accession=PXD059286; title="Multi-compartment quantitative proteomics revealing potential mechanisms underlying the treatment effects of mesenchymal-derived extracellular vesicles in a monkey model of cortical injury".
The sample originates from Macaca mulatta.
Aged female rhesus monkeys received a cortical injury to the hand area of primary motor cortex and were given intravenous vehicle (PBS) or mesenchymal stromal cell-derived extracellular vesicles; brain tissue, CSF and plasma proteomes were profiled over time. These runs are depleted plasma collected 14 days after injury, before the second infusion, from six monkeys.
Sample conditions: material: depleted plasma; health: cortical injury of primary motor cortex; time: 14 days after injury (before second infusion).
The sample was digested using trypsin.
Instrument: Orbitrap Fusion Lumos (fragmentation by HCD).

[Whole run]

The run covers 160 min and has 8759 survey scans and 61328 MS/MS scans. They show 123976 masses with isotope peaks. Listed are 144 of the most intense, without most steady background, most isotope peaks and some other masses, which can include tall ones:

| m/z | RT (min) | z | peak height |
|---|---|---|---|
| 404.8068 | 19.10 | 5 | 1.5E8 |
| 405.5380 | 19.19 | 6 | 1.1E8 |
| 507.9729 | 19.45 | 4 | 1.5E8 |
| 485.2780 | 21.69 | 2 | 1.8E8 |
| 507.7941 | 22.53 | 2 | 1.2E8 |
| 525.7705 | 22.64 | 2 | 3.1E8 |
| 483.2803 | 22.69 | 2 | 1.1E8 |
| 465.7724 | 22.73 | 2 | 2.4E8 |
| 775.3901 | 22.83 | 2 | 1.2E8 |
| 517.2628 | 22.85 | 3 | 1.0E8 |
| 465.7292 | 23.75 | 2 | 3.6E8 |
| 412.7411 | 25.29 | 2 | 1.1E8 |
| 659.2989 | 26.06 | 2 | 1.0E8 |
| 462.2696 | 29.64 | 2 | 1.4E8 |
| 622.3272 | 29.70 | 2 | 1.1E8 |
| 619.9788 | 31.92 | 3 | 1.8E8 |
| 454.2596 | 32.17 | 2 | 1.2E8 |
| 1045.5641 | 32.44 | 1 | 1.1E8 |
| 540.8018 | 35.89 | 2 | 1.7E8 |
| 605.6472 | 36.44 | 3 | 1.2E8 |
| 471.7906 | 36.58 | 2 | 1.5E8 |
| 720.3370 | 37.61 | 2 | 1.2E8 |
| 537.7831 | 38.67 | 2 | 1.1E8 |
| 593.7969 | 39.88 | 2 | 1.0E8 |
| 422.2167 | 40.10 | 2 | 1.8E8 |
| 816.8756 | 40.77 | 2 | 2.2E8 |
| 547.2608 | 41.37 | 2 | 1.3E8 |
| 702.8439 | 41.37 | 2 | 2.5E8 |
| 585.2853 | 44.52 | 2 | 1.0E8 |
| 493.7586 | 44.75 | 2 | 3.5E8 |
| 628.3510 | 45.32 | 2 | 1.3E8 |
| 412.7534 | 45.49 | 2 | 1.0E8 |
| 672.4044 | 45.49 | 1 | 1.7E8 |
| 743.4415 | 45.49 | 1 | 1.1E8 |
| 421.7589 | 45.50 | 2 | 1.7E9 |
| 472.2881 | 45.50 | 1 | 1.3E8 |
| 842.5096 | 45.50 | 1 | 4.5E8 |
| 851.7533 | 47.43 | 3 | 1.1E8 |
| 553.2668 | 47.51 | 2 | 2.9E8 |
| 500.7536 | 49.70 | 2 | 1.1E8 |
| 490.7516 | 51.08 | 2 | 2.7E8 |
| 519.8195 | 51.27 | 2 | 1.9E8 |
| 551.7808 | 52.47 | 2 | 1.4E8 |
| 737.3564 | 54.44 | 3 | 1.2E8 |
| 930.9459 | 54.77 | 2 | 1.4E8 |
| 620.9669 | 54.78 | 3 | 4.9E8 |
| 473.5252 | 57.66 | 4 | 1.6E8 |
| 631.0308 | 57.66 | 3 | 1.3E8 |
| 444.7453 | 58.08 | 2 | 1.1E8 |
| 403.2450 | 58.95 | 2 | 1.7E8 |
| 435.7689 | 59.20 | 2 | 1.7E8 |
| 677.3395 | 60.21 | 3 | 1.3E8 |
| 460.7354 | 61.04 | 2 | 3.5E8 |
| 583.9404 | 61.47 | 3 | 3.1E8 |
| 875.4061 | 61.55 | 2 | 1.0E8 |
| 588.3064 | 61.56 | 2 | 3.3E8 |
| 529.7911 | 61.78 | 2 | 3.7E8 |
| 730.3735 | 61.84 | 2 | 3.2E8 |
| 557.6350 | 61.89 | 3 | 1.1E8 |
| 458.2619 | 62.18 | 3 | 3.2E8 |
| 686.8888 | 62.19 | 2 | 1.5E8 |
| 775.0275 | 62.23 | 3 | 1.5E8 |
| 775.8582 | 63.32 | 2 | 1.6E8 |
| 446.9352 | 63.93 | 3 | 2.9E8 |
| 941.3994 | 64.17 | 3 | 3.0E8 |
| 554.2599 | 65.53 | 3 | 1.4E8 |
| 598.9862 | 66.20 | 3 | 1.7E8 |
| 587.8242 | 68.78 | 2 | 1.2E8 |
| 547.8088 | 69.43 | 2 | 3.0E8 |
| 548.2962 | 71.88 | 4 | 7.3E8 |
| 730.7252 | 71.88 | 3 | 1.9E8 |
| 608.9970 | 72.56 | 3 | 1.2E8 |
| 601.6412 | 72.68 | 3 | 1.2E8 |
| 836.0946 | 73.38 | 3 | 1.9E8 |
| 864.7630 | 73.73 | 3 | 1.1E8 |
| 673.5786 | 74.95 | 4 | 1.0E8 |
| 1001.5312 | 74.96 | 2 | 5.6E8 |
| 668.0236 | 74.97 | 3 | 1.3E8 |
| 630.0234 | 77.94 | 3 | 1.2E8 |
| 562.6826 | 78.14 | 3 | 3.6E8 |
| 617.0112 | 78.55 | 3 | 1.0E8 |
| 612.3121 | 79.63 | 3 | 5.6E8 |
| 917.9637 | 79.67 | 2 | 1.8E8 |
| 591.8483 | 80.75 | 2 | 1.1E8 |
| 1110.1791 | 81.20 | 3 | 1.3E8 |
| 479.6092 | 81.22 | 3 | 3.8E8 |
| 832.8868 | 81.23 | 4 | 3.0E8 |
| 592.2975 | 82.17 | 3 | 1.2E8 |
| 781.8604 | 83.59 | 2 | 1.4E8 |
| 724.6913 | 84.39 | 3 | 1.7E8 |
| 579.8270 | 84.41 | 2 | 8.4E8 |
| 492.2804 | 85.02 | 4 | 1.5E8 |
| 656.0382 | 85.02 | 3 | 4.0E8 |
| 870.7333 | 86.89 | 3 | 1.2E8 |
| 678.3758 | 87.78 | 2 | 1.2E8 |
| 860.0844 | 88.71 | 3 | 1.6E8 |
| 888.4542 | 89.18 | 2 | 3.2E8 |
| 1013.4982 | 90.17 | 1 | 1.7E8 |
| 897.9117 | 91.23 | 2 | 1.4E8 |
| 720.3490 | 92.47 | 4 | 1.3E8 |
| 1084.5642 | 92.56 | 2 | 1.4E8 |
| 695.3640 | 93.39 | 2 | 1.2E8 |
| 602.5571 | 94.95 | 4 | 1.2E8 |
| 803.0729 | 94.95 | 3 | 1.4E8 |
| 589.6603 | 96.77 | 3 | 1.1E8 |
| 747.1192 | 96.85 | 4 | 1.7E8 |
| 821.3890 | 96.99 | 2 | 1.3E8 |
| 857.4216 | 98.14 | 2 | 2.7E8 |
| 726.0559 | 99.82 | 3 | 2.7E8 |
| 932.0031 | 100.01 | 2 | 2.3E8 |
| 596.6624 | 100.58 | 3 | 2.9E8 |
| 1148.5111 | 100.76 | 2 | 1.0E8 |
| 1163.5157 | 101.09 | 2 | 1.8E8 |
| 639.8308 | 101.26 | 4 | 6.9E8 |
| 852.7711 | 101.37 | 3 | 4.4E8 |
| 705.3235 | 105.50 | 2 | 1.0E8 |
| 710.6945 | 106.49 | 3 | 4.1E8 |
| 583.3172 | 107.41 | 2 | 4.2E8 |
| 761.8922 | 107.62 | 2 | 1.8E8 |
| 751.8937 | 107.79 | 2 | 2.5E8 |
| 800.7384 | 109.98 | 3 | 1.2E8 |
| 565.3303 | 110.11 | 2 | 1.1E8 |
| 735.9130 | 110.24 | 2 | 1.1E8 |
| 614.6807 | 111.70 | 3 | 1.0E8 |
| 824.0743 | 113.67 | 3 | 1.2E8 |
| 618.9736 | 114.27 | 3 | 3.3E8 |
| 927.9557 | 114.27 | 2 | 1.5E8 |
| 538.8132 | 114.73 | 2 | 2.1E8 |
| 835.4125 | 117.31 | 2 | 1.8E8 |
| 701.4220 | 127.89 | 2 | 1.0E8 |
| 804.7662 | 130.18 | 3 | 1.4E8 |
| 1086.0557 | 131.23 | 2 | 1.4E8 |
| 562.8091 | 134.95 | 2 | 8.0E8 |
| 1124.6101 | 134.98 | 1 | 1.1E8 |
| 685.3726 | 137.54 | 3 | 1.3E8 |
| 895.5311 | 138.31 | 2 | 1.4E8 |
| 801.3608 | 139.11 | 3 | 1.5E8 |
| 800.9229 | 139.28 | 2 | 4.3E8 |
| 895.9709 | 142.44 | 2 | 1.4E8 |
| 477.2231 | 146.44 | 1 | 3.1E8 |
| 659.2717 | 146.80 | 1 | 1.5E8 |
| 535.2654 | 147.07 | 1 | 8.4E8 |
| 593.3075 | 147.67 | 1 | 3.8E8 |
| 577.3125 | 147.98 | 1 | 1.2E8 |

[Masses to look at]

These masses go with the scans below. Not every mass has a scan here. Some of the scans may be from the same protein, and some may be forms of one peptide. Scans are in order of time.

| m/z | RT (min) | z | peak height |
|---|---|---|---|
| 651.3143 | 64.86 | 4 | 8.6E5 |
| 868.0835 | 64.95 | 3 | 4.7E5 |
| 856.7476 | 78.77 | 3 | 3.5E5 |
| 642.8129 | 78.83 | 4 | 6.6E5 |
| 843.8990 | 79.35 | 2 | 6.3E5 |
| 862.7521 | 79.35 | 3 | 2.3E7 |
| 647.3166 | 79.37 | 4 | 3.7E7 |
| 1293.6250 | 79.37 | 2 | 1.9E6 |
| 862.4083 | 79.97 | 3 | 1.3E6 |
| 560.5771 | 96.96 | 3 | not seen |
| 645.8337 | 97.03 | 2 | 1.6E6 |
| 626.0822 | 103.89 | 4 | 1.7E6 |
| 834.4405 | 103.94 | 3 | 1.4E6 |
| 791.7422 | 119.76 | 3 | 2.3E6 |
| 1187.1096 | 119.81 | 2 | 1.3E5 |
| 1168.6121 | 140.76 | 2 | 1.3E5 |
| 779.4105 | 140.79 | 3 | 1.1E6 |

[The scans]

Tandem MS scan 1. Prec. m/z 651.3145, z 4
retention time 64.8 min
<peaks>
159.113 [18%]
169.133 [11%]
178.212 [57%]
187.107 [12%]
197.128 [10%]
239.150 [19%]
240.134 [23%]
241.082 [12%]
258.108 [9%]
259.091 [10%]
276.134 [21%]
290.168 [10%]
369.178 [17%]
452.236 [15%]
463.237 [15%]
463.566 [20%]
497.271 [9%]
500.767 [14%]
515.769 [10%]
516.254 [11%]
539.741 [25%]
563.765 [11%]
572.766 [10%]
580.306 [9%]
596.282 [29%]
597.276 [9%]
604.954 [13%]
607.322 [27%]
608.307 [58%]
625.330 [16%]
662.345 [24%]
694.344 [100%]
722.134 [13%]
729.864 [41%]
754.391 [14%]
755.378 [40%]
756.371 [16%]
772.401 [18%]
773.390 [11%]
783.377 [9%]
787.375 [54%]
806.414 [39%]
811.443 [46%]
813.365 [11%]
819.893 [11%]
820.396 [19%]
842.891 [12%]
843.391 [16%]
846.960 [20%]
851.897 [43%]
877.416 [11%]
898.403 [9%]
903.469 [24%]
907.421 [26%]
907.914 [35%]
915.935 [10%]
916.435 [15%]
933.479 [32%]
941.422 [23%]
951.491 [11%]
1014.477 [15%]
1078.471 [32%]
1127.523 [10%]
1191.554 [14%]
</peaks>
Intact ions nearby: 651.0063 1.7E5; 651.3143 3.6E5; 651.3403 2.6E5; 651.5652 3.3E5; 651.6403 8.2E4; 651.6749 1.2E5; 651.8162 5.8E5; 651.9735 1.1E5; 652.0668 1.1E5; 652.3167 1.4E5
Shortlist:
#1 QKPDGVFQEDAPVIHQEM[Oxidation]TGGFR, high
Ion assignments: 694.344 y12(2+), 608.307 b6-NH3, 787.375 y14(2+), 851.897 y15(2+), 729.864 y13(2+), 755.378 b7-NH3, 1078.471 y9, 596.282 y10(2+), 607.322 b6-H2O, 907.421 y16-NH3(2+), 539.741 y9(2+), 662.345 y12-CH4SO(2+), 941.422 y8, 240.134 b2-NH3, 276.134 internal FQ, 239.150 b2-H2O, 820.396 y15-CH4SO(2+) isotope, 772.401 b7, 369.178 internal PDGV, 843.391 y15-NH3(2+), 625.330 b6, 1014.477 y9-CH4SO, 463.237 y12(3+), 916.435 y16(2+) isotope, 1191.554 y10, 754.391 b7-H2O, 842.891 y15-H2O(2+), 813.365 y7, 877.416 y8-CH4SO, 563.765 b10-H2O(2+), 169.133 internal PV-CO, 819.893 y15-CH4SO(2+), 915.935 y16(2+), 572.766 b10(2+), 197.128 internal PV, 258.108 internal QE

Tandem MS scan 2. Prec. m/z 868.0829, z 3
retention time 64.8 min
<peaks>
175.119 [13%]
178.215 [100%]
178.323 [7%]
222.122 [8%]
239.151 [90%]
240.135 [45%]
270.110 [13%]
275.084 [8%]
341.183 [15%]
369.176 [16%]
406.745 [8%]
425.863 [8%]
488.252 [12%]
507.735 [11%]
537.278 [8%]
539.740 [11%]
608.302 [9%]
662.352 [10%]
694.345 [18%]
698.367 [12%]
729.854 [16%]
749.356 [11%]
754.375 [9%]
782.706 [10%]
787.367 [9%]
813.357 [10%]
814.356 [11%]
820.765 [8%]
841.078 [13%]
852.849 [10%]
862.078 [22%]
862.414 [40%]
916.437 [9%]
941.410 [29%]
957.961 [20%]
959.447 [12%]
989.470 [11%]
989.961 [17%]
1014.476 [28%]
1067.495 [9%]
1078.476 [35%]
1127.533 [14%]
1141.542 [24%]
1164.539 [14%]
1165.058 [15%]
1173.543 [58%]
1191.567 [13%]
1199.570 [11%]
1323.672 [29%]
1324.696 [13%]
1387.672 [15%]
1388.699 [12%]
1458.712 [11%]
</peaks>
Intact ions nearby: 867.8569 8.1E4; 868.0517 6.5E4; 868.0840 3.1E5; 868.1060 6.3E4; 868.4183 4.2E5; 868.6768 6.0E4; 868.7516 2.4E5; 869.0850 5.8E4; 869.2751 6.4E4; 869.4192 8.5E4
The same neutral mass as scan 1, in a different charge state and at about the same time. Shared peaks include that scan's y7, y8, y9, y9(2+), y10, y12(2+), y13(2+) and y14(2+).
Shortlist:
#1 QKPDGVFQEDAPVIHQEM[Oxidation]TGGFR, very high
Ion assignments: 239.151 b2-H2O, 1173.543 y21(2+), 240.135 b2-NH3, 862.414 parent-NH3(3+), 1078.476 y9, 941.410 y8, 1323.672 y12-CH4SO, 1014.476 y9-CH4SO, 1141.542 y21-CH4SO(2+), 862.078 parent-H2O(3+), 694.345 y12(2+), 369.176 internal PDGV, 729.854 y13(2+), 1387.672 y12, 341.183 internal KPD, 1164.539 y21-H2O(2+), 175.119 y1, 1191.567 y10, 270.110 internal PDG, 749.356 y7-CH4SO, 989.470 y17(2+), 539.740 y9(2+), 1458.712 y13, 813.357 y7, 754.375 b7-H2O, 1067.495 y19(2+), 608.302 b6-NH3, 787.367 y14(2+), 537.278 y5

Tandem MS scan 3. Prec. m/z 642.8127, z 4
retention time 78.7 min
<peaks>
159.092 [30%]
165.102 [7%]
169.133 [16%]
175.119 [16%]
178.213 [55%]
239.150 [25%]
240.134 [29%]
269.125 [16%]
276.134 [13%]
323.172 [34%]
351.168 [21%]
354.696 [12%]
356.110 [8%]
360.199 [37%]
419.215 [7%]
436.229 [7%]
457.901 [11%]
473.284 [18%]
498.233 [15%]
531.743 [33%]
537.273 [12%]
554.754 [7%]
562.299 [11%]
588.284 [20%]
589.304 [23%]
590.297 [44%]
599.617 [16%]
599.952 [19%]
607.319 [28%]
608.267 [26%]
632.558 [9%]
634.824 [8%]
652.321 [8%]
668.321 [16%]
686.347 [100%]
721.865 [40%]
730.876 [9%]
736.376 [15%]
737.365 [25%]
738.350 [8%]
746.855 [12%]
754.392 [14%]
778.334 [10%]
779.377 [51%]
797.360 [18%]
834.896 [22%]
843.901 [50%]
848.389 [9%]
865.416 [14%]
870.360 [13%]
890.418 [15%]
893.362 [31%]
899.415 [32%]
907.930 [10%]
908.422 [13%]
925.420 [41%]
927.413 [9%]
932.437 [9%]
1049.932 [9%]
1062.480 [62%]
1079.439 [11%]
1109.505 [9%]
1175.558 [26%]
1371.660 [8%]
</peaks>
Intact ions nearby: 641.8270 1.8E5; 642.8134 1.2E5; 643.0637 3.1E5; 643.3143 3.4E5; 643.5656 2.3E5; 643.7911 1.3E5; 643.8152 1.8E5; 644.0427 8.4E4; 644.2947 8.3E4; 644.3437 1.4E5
Shortlist:
#1 QKPD[Dehydrated]GVFQEDAPVIHQEMTGGFR, high
Ion assignments: 686.347 y12(2+), 1062.480 y9, 779.377 y14(2+), 843.901 y15(2+), 590.297 b6-NH3, 925.420 y8, 721.865 y13(2+), 323.172 internal KPD[Dehydrated], 531.743 y9(2+), 899.415 y16-NH3(2+), 240.134 b2-NH3, 607.319 b6, 1175.558 y10, 737.365 b7-NH3, 239.150 b2-H2O, 589.304 b6-H2O, 834.896 y15-H2O(2+), 351.168 internal PD[Dehydrated]GV, 588.284 y10(2+), 797.360 y7, 175.119 y1, 668.321 y6, 498.233 internal PD[Dehydrated]GVF, 736.376 b7-H2O, 754.392 b7, 865.416 b8-NH3, 276.134 internal FQ, 537.273 y5, 457.901 y12(3+), 907.930 y16(2+), 1109.505 b10-NH3, 436.229 y4, 554.754 b10-H2O(2+)

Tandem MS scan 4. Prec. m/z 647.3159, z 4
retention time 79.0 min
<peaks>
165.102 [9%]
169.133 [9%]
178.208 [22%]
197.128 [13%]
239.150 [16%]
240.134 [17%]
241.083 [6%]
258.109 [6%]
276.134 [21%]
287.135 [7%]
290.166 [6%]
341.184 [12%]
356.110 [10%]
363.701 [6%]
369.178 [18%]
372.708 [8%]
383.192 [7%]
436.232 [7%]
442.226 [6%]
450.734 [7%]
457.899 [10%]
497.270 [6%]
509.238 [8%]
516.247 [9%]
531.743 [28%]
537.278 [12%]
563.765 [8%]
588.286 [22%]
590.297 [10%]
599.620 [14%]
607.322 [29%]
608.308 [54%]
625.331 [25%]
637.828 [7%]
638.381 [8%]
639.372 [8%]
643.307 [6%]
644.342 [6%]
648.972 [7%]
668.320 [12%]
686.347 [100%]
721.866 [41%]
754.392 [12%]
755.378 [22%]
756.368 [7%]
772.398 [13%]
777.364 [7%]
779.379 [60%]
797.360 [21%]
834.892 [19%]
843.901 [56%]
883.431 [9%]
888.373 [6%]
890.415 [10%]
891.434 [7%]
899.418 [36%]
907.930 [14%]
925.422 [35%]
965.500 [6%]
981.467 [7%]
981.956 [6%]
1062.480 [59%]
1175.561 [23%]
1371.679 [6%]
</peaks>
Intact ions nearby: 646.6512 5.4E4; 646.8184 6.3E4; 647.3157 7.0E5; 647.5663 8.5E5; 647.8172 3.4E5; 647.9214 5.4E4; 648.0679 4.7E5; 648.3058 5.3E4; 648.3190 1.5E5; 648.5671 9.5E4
Relative to scan 2, this peptide measures about 15.99 Da lighter. Shared peaks include that scan's y5. Moved by the same mass, divided by the ion's charge: scan 2's y7 to 797.360, y8 to 925.422, y9 to 1062.480, y9(2+) to 531.743, y10 to 1175.561.
Shortlist:
#1 QKPDGVFQEDAPVIHQEMTGGFR, very high
Ion assignments: 686.347 y12(2+), 779.379 y14(2+), 1062.480 y9, 843.901 y15(2+), 608.308 b6-NH3, 721.866 y13(2+), 899.418 y16-NH3(2+), 925.422 y8, 607.322 b6-H2O, 531.743 y9(2+), 625.331 b6, 1175.561 y10, 588.286 y10(2+), 755.378 b7-NH3, 276.134 internal FQ, 797.360 y7, 834.892 y15-H2O(2+), 369.178 internal PDGV, 240.134 b2-NH3, 239.150 b2-H2O, 907.930 y16(2+), 772.398 b7, 197.128 internal PV, 754.392 b7-H2O, 537.278 y5, 341.184 internal KPD, 668.320 y6, 457.899 y12(3+), 169.133 internal PV-CO, 883.431 b8-NH3, 516.247 internal PDGVF, 563.765 b10-H2O(2+), 509.238 b5-NH3, 436.232 y4, 383.192 internal DAPV, 981.467 y17(2+), 777.364 y21(3+), 450.734 b8(2+), 258.109 internal QE, 1371.679 y12

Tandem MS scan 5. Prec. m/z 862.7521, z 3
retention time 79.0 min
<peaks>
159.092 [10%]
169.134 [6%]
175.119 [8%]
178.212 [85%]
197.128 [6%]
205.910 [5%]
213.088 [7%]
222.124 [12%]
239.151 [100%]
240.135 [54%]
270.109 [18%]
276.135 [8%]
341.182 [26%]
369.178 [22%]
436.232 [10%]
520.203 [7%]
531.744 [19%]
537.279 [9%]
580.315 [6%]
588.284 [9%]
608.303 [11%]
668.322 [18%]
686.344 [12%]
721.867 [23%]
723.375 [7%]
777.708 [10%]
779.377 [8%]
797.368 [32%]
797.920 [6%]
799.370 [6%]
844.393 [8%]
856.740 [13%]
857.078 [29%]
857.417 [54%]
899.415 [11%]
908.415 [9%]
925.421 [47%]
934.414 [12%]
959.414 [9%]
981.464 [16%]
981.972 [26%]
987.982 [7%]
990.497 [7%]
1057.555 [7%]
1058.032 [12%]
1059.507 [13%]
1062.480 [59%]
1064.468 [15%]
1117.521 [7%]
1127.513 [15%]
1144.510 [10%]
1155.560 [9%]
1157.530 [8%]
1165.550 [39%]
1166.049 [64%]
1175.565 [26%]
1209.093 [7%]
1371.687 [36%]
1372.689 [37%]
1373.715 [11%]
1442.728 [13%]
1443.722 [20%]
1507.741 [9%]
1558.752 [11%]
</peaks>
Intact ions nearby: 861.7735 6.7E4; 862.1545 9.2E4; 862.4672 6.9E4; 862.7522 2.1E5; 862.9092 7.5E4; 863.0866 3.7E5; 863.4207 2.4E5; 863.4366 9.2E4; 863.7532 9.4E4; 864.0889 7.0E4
Same neutral mass as scan 4, at another charge and at about the same time. The peaks in common include that scan's y9(2+), y10, y10(2+), y12, y12(2+), y13(2+), y14(2+) and y17(2+).
Shortlist:
#1 QKPDGVFQEDAPVIHQEMTGGFR, very high
Ion assignments: 239.151 b2-H2O, 1166.049 y21(2+) isotope, 1062.480 y9, 240.135 b2-NH3, 857.417 parent-NH3(3+) isotope, 925.421 y8, 1165.550 y21(2+), 1372.689 y12 isotope, 1371.687 y12, 797.368 y7, 857.078 parent-NH3(3+), 341.182 internal KPD, 1175.565 y10, 981.972 y17(2+) isotope, 721.867 y13(2+), 369.178 internal PDGV, 1443.722 y13 isotope, 531.744 y9(2+), 668.322 y6, 270.109 internal PDG, 981.464 y17(2+), 1127.513 b10-NH3, 1442.728 y13, 1059.507 y19(2+), 686.344 y12(2+), 608.303 b6-NH3, 899.415 y16-NH3(2+), 436.232 y4, 588.284 y10(2+), 1507.741 b14-NH3, 537.279 y5, 276.135 internal FQ, 175.119 y1, 779.377 y14(2+), 213.088 internal PD, 520.203 internal FQED, 197.128 internal PV, 169.134 internal PV-CO

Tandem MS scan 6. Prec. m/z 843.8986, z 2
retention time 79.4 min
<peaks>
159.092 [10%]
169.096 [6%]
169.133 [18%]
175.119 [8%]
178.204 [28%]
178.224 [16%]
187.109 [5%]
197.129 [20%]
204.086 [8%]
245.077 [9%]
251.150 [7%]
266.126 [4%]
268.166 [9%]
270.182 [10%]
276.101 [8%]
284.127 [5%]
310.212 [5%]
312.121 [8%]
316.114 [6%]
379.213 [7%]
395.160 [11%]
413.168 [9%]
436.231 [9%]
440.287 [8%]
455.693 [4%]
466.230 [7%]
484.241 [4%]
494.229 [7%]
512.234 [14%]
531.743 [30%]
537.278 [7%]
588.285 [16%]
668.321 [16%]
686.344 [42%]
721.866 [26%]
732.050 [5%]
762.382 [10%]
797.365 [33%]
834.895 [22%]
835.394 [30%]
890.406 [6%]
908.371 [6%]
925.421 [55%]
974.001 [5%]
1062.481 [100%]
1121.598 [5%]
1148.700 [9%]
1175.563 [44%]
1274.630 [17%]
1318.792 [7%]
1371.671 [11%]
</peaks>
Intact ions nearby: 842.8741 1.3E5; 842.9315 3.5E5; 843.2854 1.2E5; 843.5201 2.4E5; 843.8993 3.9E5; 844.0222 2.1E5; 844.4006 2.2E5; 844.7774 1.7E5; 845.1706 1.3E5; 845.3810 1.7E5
Against scan 5, the neutral mass is about 899.45 Da lighter. The two peak together, so the shorter may have broken off the longer in the ion source. The peaks in common include that scan's y8, y9, y9(2+), y10, y10(2+), y12, y12(2+) and y13(2+).
Shortlist:
#1 EDAPVIHQEMTGGFR, very high
Ion assignments: 1062.481 y9, 925.421 y8, 1175.563 y10, 686.344 y12(2+), 797.365 y7, 531.743 y9(2+), 835.394 parent-NH3(2+), 721.866 y13(2+), 834.895 parent-H2O(2+), 197.129 internal PV, 169.133 internal PV-CO, 1274.630 y11, 668.321 y6, 588.285 y10(2+), 512.234 b5, 395.160 b4-H2O, 1371.671 y12, 762.382 b7, 436.231 y4, 413.168 b4, 245.077 b2, 268.166 internal APV, 175.119 y1, 494.229 b5-H2O, 251.150 internal IH, 537.278 y5, 379.213 y3, 316.114 b3, 169.096 internal AP, 310.212 internal PVI, 266.126 internal HQ, 484.241 a5

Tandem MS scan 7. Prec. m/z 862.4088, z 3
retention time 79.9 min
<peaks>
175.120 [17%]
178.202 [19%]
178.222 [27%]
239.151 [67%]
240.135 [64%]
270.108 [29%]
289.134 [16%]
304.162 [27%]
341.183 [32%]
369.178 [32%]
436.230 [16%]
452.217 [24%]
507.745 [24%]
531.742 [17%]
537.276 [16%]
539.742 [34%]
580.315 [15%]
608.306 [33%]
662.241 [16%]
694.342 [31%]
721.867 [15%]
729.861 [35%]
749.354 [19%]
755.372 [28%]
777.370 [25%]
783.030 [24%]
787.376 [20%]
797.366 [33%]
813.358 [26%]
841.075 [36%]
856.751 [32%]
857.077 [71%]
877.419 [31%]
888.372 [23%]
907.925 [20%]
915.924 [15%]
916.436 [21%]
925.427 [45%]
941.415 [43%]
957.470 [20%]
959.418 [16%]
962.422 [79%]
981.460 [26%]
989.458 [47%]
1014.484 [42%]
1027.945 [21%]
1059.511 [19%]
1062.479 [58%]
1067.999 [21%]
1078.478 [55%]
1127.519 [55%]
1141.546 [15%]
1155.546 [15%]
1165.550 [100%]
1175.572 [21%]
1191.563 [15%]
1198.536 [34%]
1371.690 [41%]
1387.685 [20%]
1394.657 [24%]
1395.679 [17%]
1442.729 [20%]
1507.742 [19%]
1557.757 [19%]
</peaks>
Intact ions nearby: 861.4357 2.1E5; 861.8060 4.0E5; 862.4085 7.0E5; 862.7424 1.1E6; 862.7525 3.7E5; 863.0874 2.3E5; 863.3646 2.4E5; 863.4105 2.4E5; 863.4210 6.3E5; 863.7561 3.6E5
Compared with scan 2, the neutral mass is about 17.02 Da lighter. Shared peaks include scan 2's y9, y9(2+), y10, y12, y12(2+), y13(2+), y14(2+) and y17(2+).
Shortlist:
#1 [Gln->pyro-Glu]-QKPDGVFQEDAPVIHQEM[Oxidation]TGGFR, very high
Ion assignments: 240.135 b2, 1127.519 b10, 1078.478 y9, 989.458 y17(2+), 941.415 y8, 841.075 parent-CH4SO(3+), 729.861 y13(2+), 539.742 y9(2+), 1198.536 b11, 608.306 b6, 369.178 b7-H2O(2+), 341.183 internal KPD, 694.342 y12(2+), 877.419 y8-CH4SO, 270.108 internal PDG, 755.372 b7, 813.358 y7, 452.217 b4, 1394.657 b13, 507.745 y9-CH4SO(2+), 787.376 y14(2+), 1387.685 y12, 1507.742 b14, 749.354 y7-CH4SO, 175.120 y1, 436.230 y4, 537.276 y5, 915.924 y16(2+), 1191.563 y10

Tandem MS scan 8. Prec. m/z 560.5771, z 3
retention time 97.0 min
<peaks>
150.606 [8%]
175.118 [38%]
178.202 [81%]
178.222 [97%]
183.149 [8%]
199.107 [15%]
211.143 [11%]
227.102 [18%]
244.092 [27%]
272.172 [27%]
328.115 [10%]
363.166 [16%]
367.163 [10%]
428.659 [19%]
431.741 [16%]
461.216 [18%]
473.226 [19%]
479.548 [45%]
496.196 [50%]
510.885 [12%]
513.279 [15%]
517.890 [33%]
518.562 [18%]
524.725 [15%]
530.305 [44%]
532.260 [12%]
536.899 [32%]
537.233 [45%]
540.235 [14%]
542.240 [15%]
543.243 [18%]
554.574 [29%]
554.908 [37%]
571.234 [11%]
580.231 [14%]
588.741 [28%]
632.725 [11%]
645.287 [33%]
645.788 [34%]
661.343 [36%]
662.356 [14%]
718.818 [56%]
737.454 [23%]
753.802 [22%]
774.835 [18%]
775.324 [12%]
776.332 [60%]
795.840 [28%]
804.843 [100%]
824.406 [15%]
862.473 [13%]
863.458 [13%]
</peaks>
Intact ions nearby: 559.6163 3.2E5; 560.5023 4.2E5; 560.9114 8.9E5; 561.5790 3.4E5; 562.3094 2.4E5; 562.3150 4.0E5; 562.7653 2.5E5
Shortlist:
#1 AGDFLEANYMNLQR and a calcium ion in place of two protons (+37.947 Da), position not fixed by the fragments, high
Ion assignments: 804.843 y13(2+), 776.332 y12(2+), 718.818 y11(2+), 537.233 y13(3+) isotope, 479.548 y11(3+), 530.305 y4, 175.118 y1, 554.908 parent-H2O(3+) isotope, 661.343 y5, 645.788 y10(2+) isotope, 517.890 y12(3+), 645.287 y10(2+), 536.899 y13(3+), 554.574 parent-H2O(3+), 795.840 y13-H2O(2+), 588.741 y9(2+), 244.092 b3, 461.216 y7-NH3(2+), 824.406 y6, 513.279 y4-NH3, 580.231 y9-NH3(2+)

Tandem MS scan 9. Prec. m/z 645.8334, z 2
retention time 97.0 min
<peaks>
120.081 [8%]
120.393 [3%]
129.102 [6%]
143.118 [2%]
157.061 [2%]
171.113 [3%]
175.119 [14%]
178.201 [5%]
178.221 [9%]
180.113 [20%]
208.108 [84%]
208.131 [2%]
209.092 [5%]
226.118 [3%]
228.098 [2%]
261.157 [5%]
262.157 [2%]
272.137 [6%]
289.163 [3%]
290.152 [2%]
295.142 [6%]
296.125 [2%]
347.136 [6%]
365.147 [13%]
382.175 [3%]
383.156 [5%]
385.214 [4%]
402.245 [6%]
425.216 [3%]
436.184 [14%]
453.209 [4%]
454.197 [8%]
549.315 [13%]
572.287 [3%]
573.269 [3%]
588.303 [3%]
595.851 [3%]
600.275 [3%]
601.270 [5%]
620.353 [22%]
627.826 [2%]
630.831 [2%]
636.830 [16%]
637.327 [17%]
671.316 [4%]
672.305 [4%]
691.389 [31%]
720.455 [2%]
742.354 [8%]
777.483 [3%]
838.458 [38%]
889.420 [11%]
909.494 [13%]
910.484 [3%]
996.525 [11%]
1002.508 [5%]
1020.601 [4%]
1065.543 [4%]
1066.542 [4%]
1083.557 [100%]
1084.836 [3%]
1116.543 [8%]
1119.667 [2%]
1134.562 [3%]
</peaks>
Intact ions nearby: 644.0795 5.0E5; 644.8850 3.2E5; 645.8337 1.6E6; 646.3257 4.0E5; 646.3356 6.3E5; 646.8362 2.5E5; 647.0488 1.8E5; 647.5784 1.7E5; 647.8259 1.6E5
Shortlist:
#1 QPS[Dehydrated]SAFAAFLNR, low
#2 QPSS[Dehydrated]AFAAFLNR, very low
Ion assignments for the leading candidate: 208.108 b2-H2O, 838.458 y7, 691.389 y6, 620.353 y5, 637.327 parent-NH3(2+), 636.830 parent-H2O(2+), 175.119 y1, 436.184 b5-NH3, 365.147 b4-NH3, 909.494 y8, 549.315 y4, 996.525 y9, 889.420 b9, 1116.543 b11, 742.354 b8, 120.081 imm F, 402.245 y3, 272.137 y2-NH3, 295.142 b3, 261.157 internal FL, 1002.508 b10, 209.092 b2-NH3, 1066.542 y10 isotope, 671.316 b7, 453.209 b5, 1065.543 y10, 385.214 y3-NH3, 289.163 y2, 226.118 b2, 600.275 b6, 425.216 a5, 382.175 b4, 572.287 a6, 228.098 internal S[Dehydrated]SA, 290.152 internal AFA, 157.061 internal S[Dehydrated]S

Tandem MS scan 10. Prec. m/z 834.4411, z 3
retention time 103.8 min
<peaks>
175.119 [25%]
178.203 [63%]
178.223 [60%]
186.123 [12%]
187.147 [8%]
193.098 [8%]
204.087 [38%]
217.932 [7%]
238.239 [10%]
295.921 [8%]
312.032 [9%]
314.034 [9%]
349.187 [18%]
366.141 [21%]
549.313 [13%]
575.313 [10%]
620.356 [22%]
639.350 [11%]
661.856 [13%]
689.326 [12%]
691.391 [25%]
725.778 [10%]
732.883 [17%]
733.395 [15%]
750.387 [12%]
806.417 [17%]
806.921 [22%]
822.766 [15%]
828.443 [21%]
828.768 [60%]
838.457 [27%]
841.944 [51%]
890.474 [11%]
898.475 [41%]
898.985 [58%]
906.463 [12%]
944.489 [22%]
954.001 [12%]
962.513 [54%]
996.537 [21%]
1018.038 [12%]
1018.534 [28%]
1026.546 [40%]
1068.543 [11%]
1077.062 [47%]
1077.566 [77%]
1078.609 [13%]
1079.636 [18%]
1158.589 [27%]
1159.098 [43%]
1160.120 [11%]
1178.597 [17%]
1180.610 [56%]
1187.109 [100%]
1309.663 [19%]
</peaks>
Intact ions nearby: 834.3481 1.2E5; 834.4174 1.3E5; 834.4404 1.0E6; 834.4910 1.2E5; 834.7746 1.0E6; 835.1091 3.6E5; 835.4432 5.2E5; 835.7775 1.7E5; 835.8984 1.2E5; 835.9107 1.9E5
Shortlist:
#1 KGYTQQLAFRQPSSAFAAFLNR, very high
Ion assignments: 1187.109 y21(2+), 1077.566 y19(2+) isotope, 828.768 parent-NH3(3+), 1180.610 y11, 962.513 y17(2+), 841.944 y15(2+), 1077.062 y19(2+), 1159.098 y20(2+) isotope, 898.475 y16(2+), 1026.546 y18(2+), 1158.589 y20(2+), 838.457 y7, 691.391 y6, 175.119 y1, 620.356 y5, 806.921 y14(2+) isotope, 828.443 parent-H2O(3+), 996.537 y9, 349.187 b3, 806.417 y14(2+), 1178.597 y21-NH3(2+), 732.883 y13(2+), 549.313 y4, 954.001 y17-NH3(2+), 186.123 b2, 1018.038 y18-NH3(2+), 689.326 b6-NH3, 890.474 b8, 1068.543 y19-NH3(2+)

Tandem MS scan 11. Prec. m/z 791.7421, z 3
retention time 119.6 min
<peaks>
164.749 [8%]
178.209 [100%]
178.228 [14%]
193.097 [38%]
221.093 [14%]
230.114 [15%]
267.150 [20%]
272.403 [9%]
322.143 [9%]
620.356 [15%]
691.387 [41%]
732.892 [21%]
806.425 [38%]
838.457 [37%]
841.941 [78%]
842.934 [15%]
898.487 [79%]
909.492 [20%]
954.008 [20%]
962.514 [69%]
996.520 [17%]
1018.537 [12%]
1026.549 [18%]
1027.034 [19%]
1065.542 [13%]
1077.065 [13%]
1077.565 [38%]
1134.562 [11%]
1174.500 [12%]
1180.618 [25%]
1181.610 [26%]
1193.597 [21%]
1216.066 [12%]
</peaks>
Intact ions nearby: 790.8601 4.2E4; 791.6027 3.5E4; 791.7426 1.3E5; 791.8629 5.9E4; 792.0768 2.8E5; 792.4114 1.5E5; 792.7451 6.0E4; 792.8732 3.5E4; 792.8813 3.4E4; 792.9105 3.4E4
Relative to scan 10, this peptide measures about 128.10 Da lighter. Shared peaks include that scan's y11, y13(2+), y14(2+), y15(2+), y16(2+), y17(2+), y18(2+) and y19(2+). Shifted by that mass: that scan's b3 to 221.093 (b2 here).
Shortlist:
#1 GYTQQLAFRQPSSAFAAFLNR, very high
Ion assignments: 898.487 y16(2+), 841.941 y15(2+), 962.514 y17(2+), 691.387 y6, 806.425 y14(2+), 193.097 a2, 838.457 y7, 1180.618 y11, 732.892 y13(2+), 1193.597 b10, 954.008 y17-NH3(2+), 909.492 y8, 1026.549 y18(2+), 996.520 y9, 230.114 internal TQ, 620.356 y5, 221.093 b2, 1077.065 y19(2+), 1065.542 b9, 322.143 b3

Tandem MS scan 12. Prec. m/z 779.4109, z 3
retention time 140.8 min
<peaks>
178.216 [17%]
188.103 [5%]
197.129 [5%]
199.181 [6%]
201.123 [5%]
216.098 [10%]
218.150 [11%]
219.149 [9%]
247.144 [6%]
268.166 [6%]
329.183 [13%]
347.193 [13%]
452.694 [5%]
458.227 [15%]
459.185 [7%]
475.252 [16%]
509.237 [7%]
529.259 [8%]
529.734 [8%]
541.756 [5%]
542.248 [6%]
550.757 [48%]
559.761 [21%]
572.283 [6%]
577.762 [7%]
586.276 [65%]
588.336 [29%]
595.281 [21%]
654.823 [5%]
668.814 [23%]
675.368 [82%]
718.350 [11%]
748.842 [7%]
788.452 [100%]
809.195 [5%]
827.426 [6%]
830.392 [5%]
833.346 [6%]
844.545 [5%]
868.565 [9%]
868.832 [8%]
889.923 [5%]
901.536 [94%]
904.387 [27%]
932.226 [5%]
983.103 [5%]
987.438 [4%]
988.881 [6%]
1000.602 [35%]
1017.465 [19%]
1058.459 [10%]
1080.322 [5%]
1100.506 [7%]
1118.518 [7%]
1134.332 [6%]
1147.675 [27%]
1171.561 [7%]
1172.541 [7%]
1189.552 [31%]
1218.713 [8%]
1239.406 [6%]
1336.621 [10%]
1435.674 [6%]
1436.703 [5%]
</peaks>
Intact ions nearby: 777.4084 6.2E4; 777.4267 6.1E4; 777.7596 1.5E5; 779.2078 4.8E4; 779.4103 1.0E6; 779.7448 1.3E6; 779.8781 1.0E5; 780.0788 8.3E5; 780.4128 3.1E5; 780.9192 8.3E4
Shortlist:
#1 NTNEKDMALTAFVLISLQEAK, very high
Ion assignments: 788.452 y7, 901.536 y8, 675.368 y6, 586.276 b11-H2O(2+), 550.757 b10-H2O(2+), 1000.602 y9, 1189.552 b11, 588.336 y5, 1147.675 y10, 904.387 b8, 668.814 b12(2+), 595.281 b11(2+), 559.761 b10(2+), 1017.465 b9, 475.252 y4, 458.227 y4-NH3, 329.183 y3-H2O, 347.193 y3, 218.150 y2, 718.350 b13(2+), 1336.621 b12, 216.098 b2, 219.149 internal FV-CO, 1218.713 y11, 1100.506 b10-H2O, 459.185 b4, 1118.518 b10, 509.237 b9(2+), 247.144 internal FV, 833.346 b7, 201.123 y2-NH3, 188.103 a2, 452.694 b8(2+)

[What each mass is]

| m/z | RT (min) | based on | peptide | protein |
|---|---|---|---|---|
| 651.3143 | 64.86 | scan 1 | QKPDGVFQEDAPVIHQEM[Oxidation]TGGFR | Complement C3 (H9EXI6) |
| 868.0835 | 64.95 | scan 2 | QKPDGVFQEDAPVIHQEM[Oxidation]TGGFR | Complement C3 (H9EXI6) |
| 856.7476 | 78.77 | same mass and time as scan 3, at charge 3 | QKPD[Dehydrated]GVFQEDAPVIHQEMTGGFR | Complement C3 (H9EXI6) |
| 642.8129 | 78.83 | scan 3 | QKPD[Dehydrated]GVFQEDAPVIHQEMTGGFR | Complement C3 (H9EXI6) |
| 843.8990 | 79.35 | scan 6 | EDAPVIHQEMTGGFR | Complement C3 (H9EXI6) |
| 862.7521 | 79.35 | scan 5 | QKPDGVFQEDAPVIHQEMTGGFR | Complement C3 (H9EXI6) |
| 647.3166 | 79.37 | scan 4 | QKPDGVFQEDAPVIHQEMTGGFR | Complement C3 (H9EXI6) |
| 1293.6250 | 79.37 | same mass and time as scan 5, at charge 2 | QKPDGVFQEDAPVIHQEMTGGFR | Complement C3 (H9EXI6) |
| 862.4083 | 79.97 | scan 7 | [Gln->pyro-Glu]-QKPDGVFQEDAPVIHQEM[Oxidation]TGGFR | Complement C3 (H9EXI6) |
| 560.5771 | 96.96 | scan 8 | AGDFLEANYMNLQR, carrying a calcium ion in place of two protons (+37.947 Da) at an undetermined site | Complement C3 (H9EXI6) |
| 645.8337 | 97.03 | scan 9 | QPS[Dehydrated]SAFAAFLNR (uncertain) | Complement C3 (H9EXI6), if the peptide is right |
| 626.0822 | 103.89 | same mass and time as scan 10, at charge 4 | KGYTQQLAFRQPSSAFAAFLNR | Complement C3 (H9EXI6) |
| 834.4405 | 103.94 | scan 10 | KGYTQQLAFRQPSSAFAAFLNR | Complement C3 (H9EXI6) |
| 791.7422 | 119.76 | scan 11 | GYTQQLAFRQPSSAFAAFLNR | Complement C3 (H9EXI6) |
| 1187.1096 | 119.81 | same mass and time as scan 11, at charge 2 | GYTQQLAFRQPSSAFAAFLNR | Complement C3 (H9EXI6) |
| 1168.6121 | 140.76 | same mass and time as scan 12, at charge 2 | NTNEKDMALTAFVLISLQEAK | Complement C3 (H9EXI6) |
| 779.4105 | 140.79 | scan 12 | NTNEKDMALTAFVLISLQEAK | Complement C3 (H9EXI6) |

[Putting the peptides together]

- Scans 1, 2, 3, 4, 5, 6, 7, 8, 10, 11 and 12: 6 peptides of Complement C3 (C3, H9EXI6). These scans cover residues 1051-1072, 1112-1155 and 1172-1185 of its 1663 residues. Scan 9 may belong here too.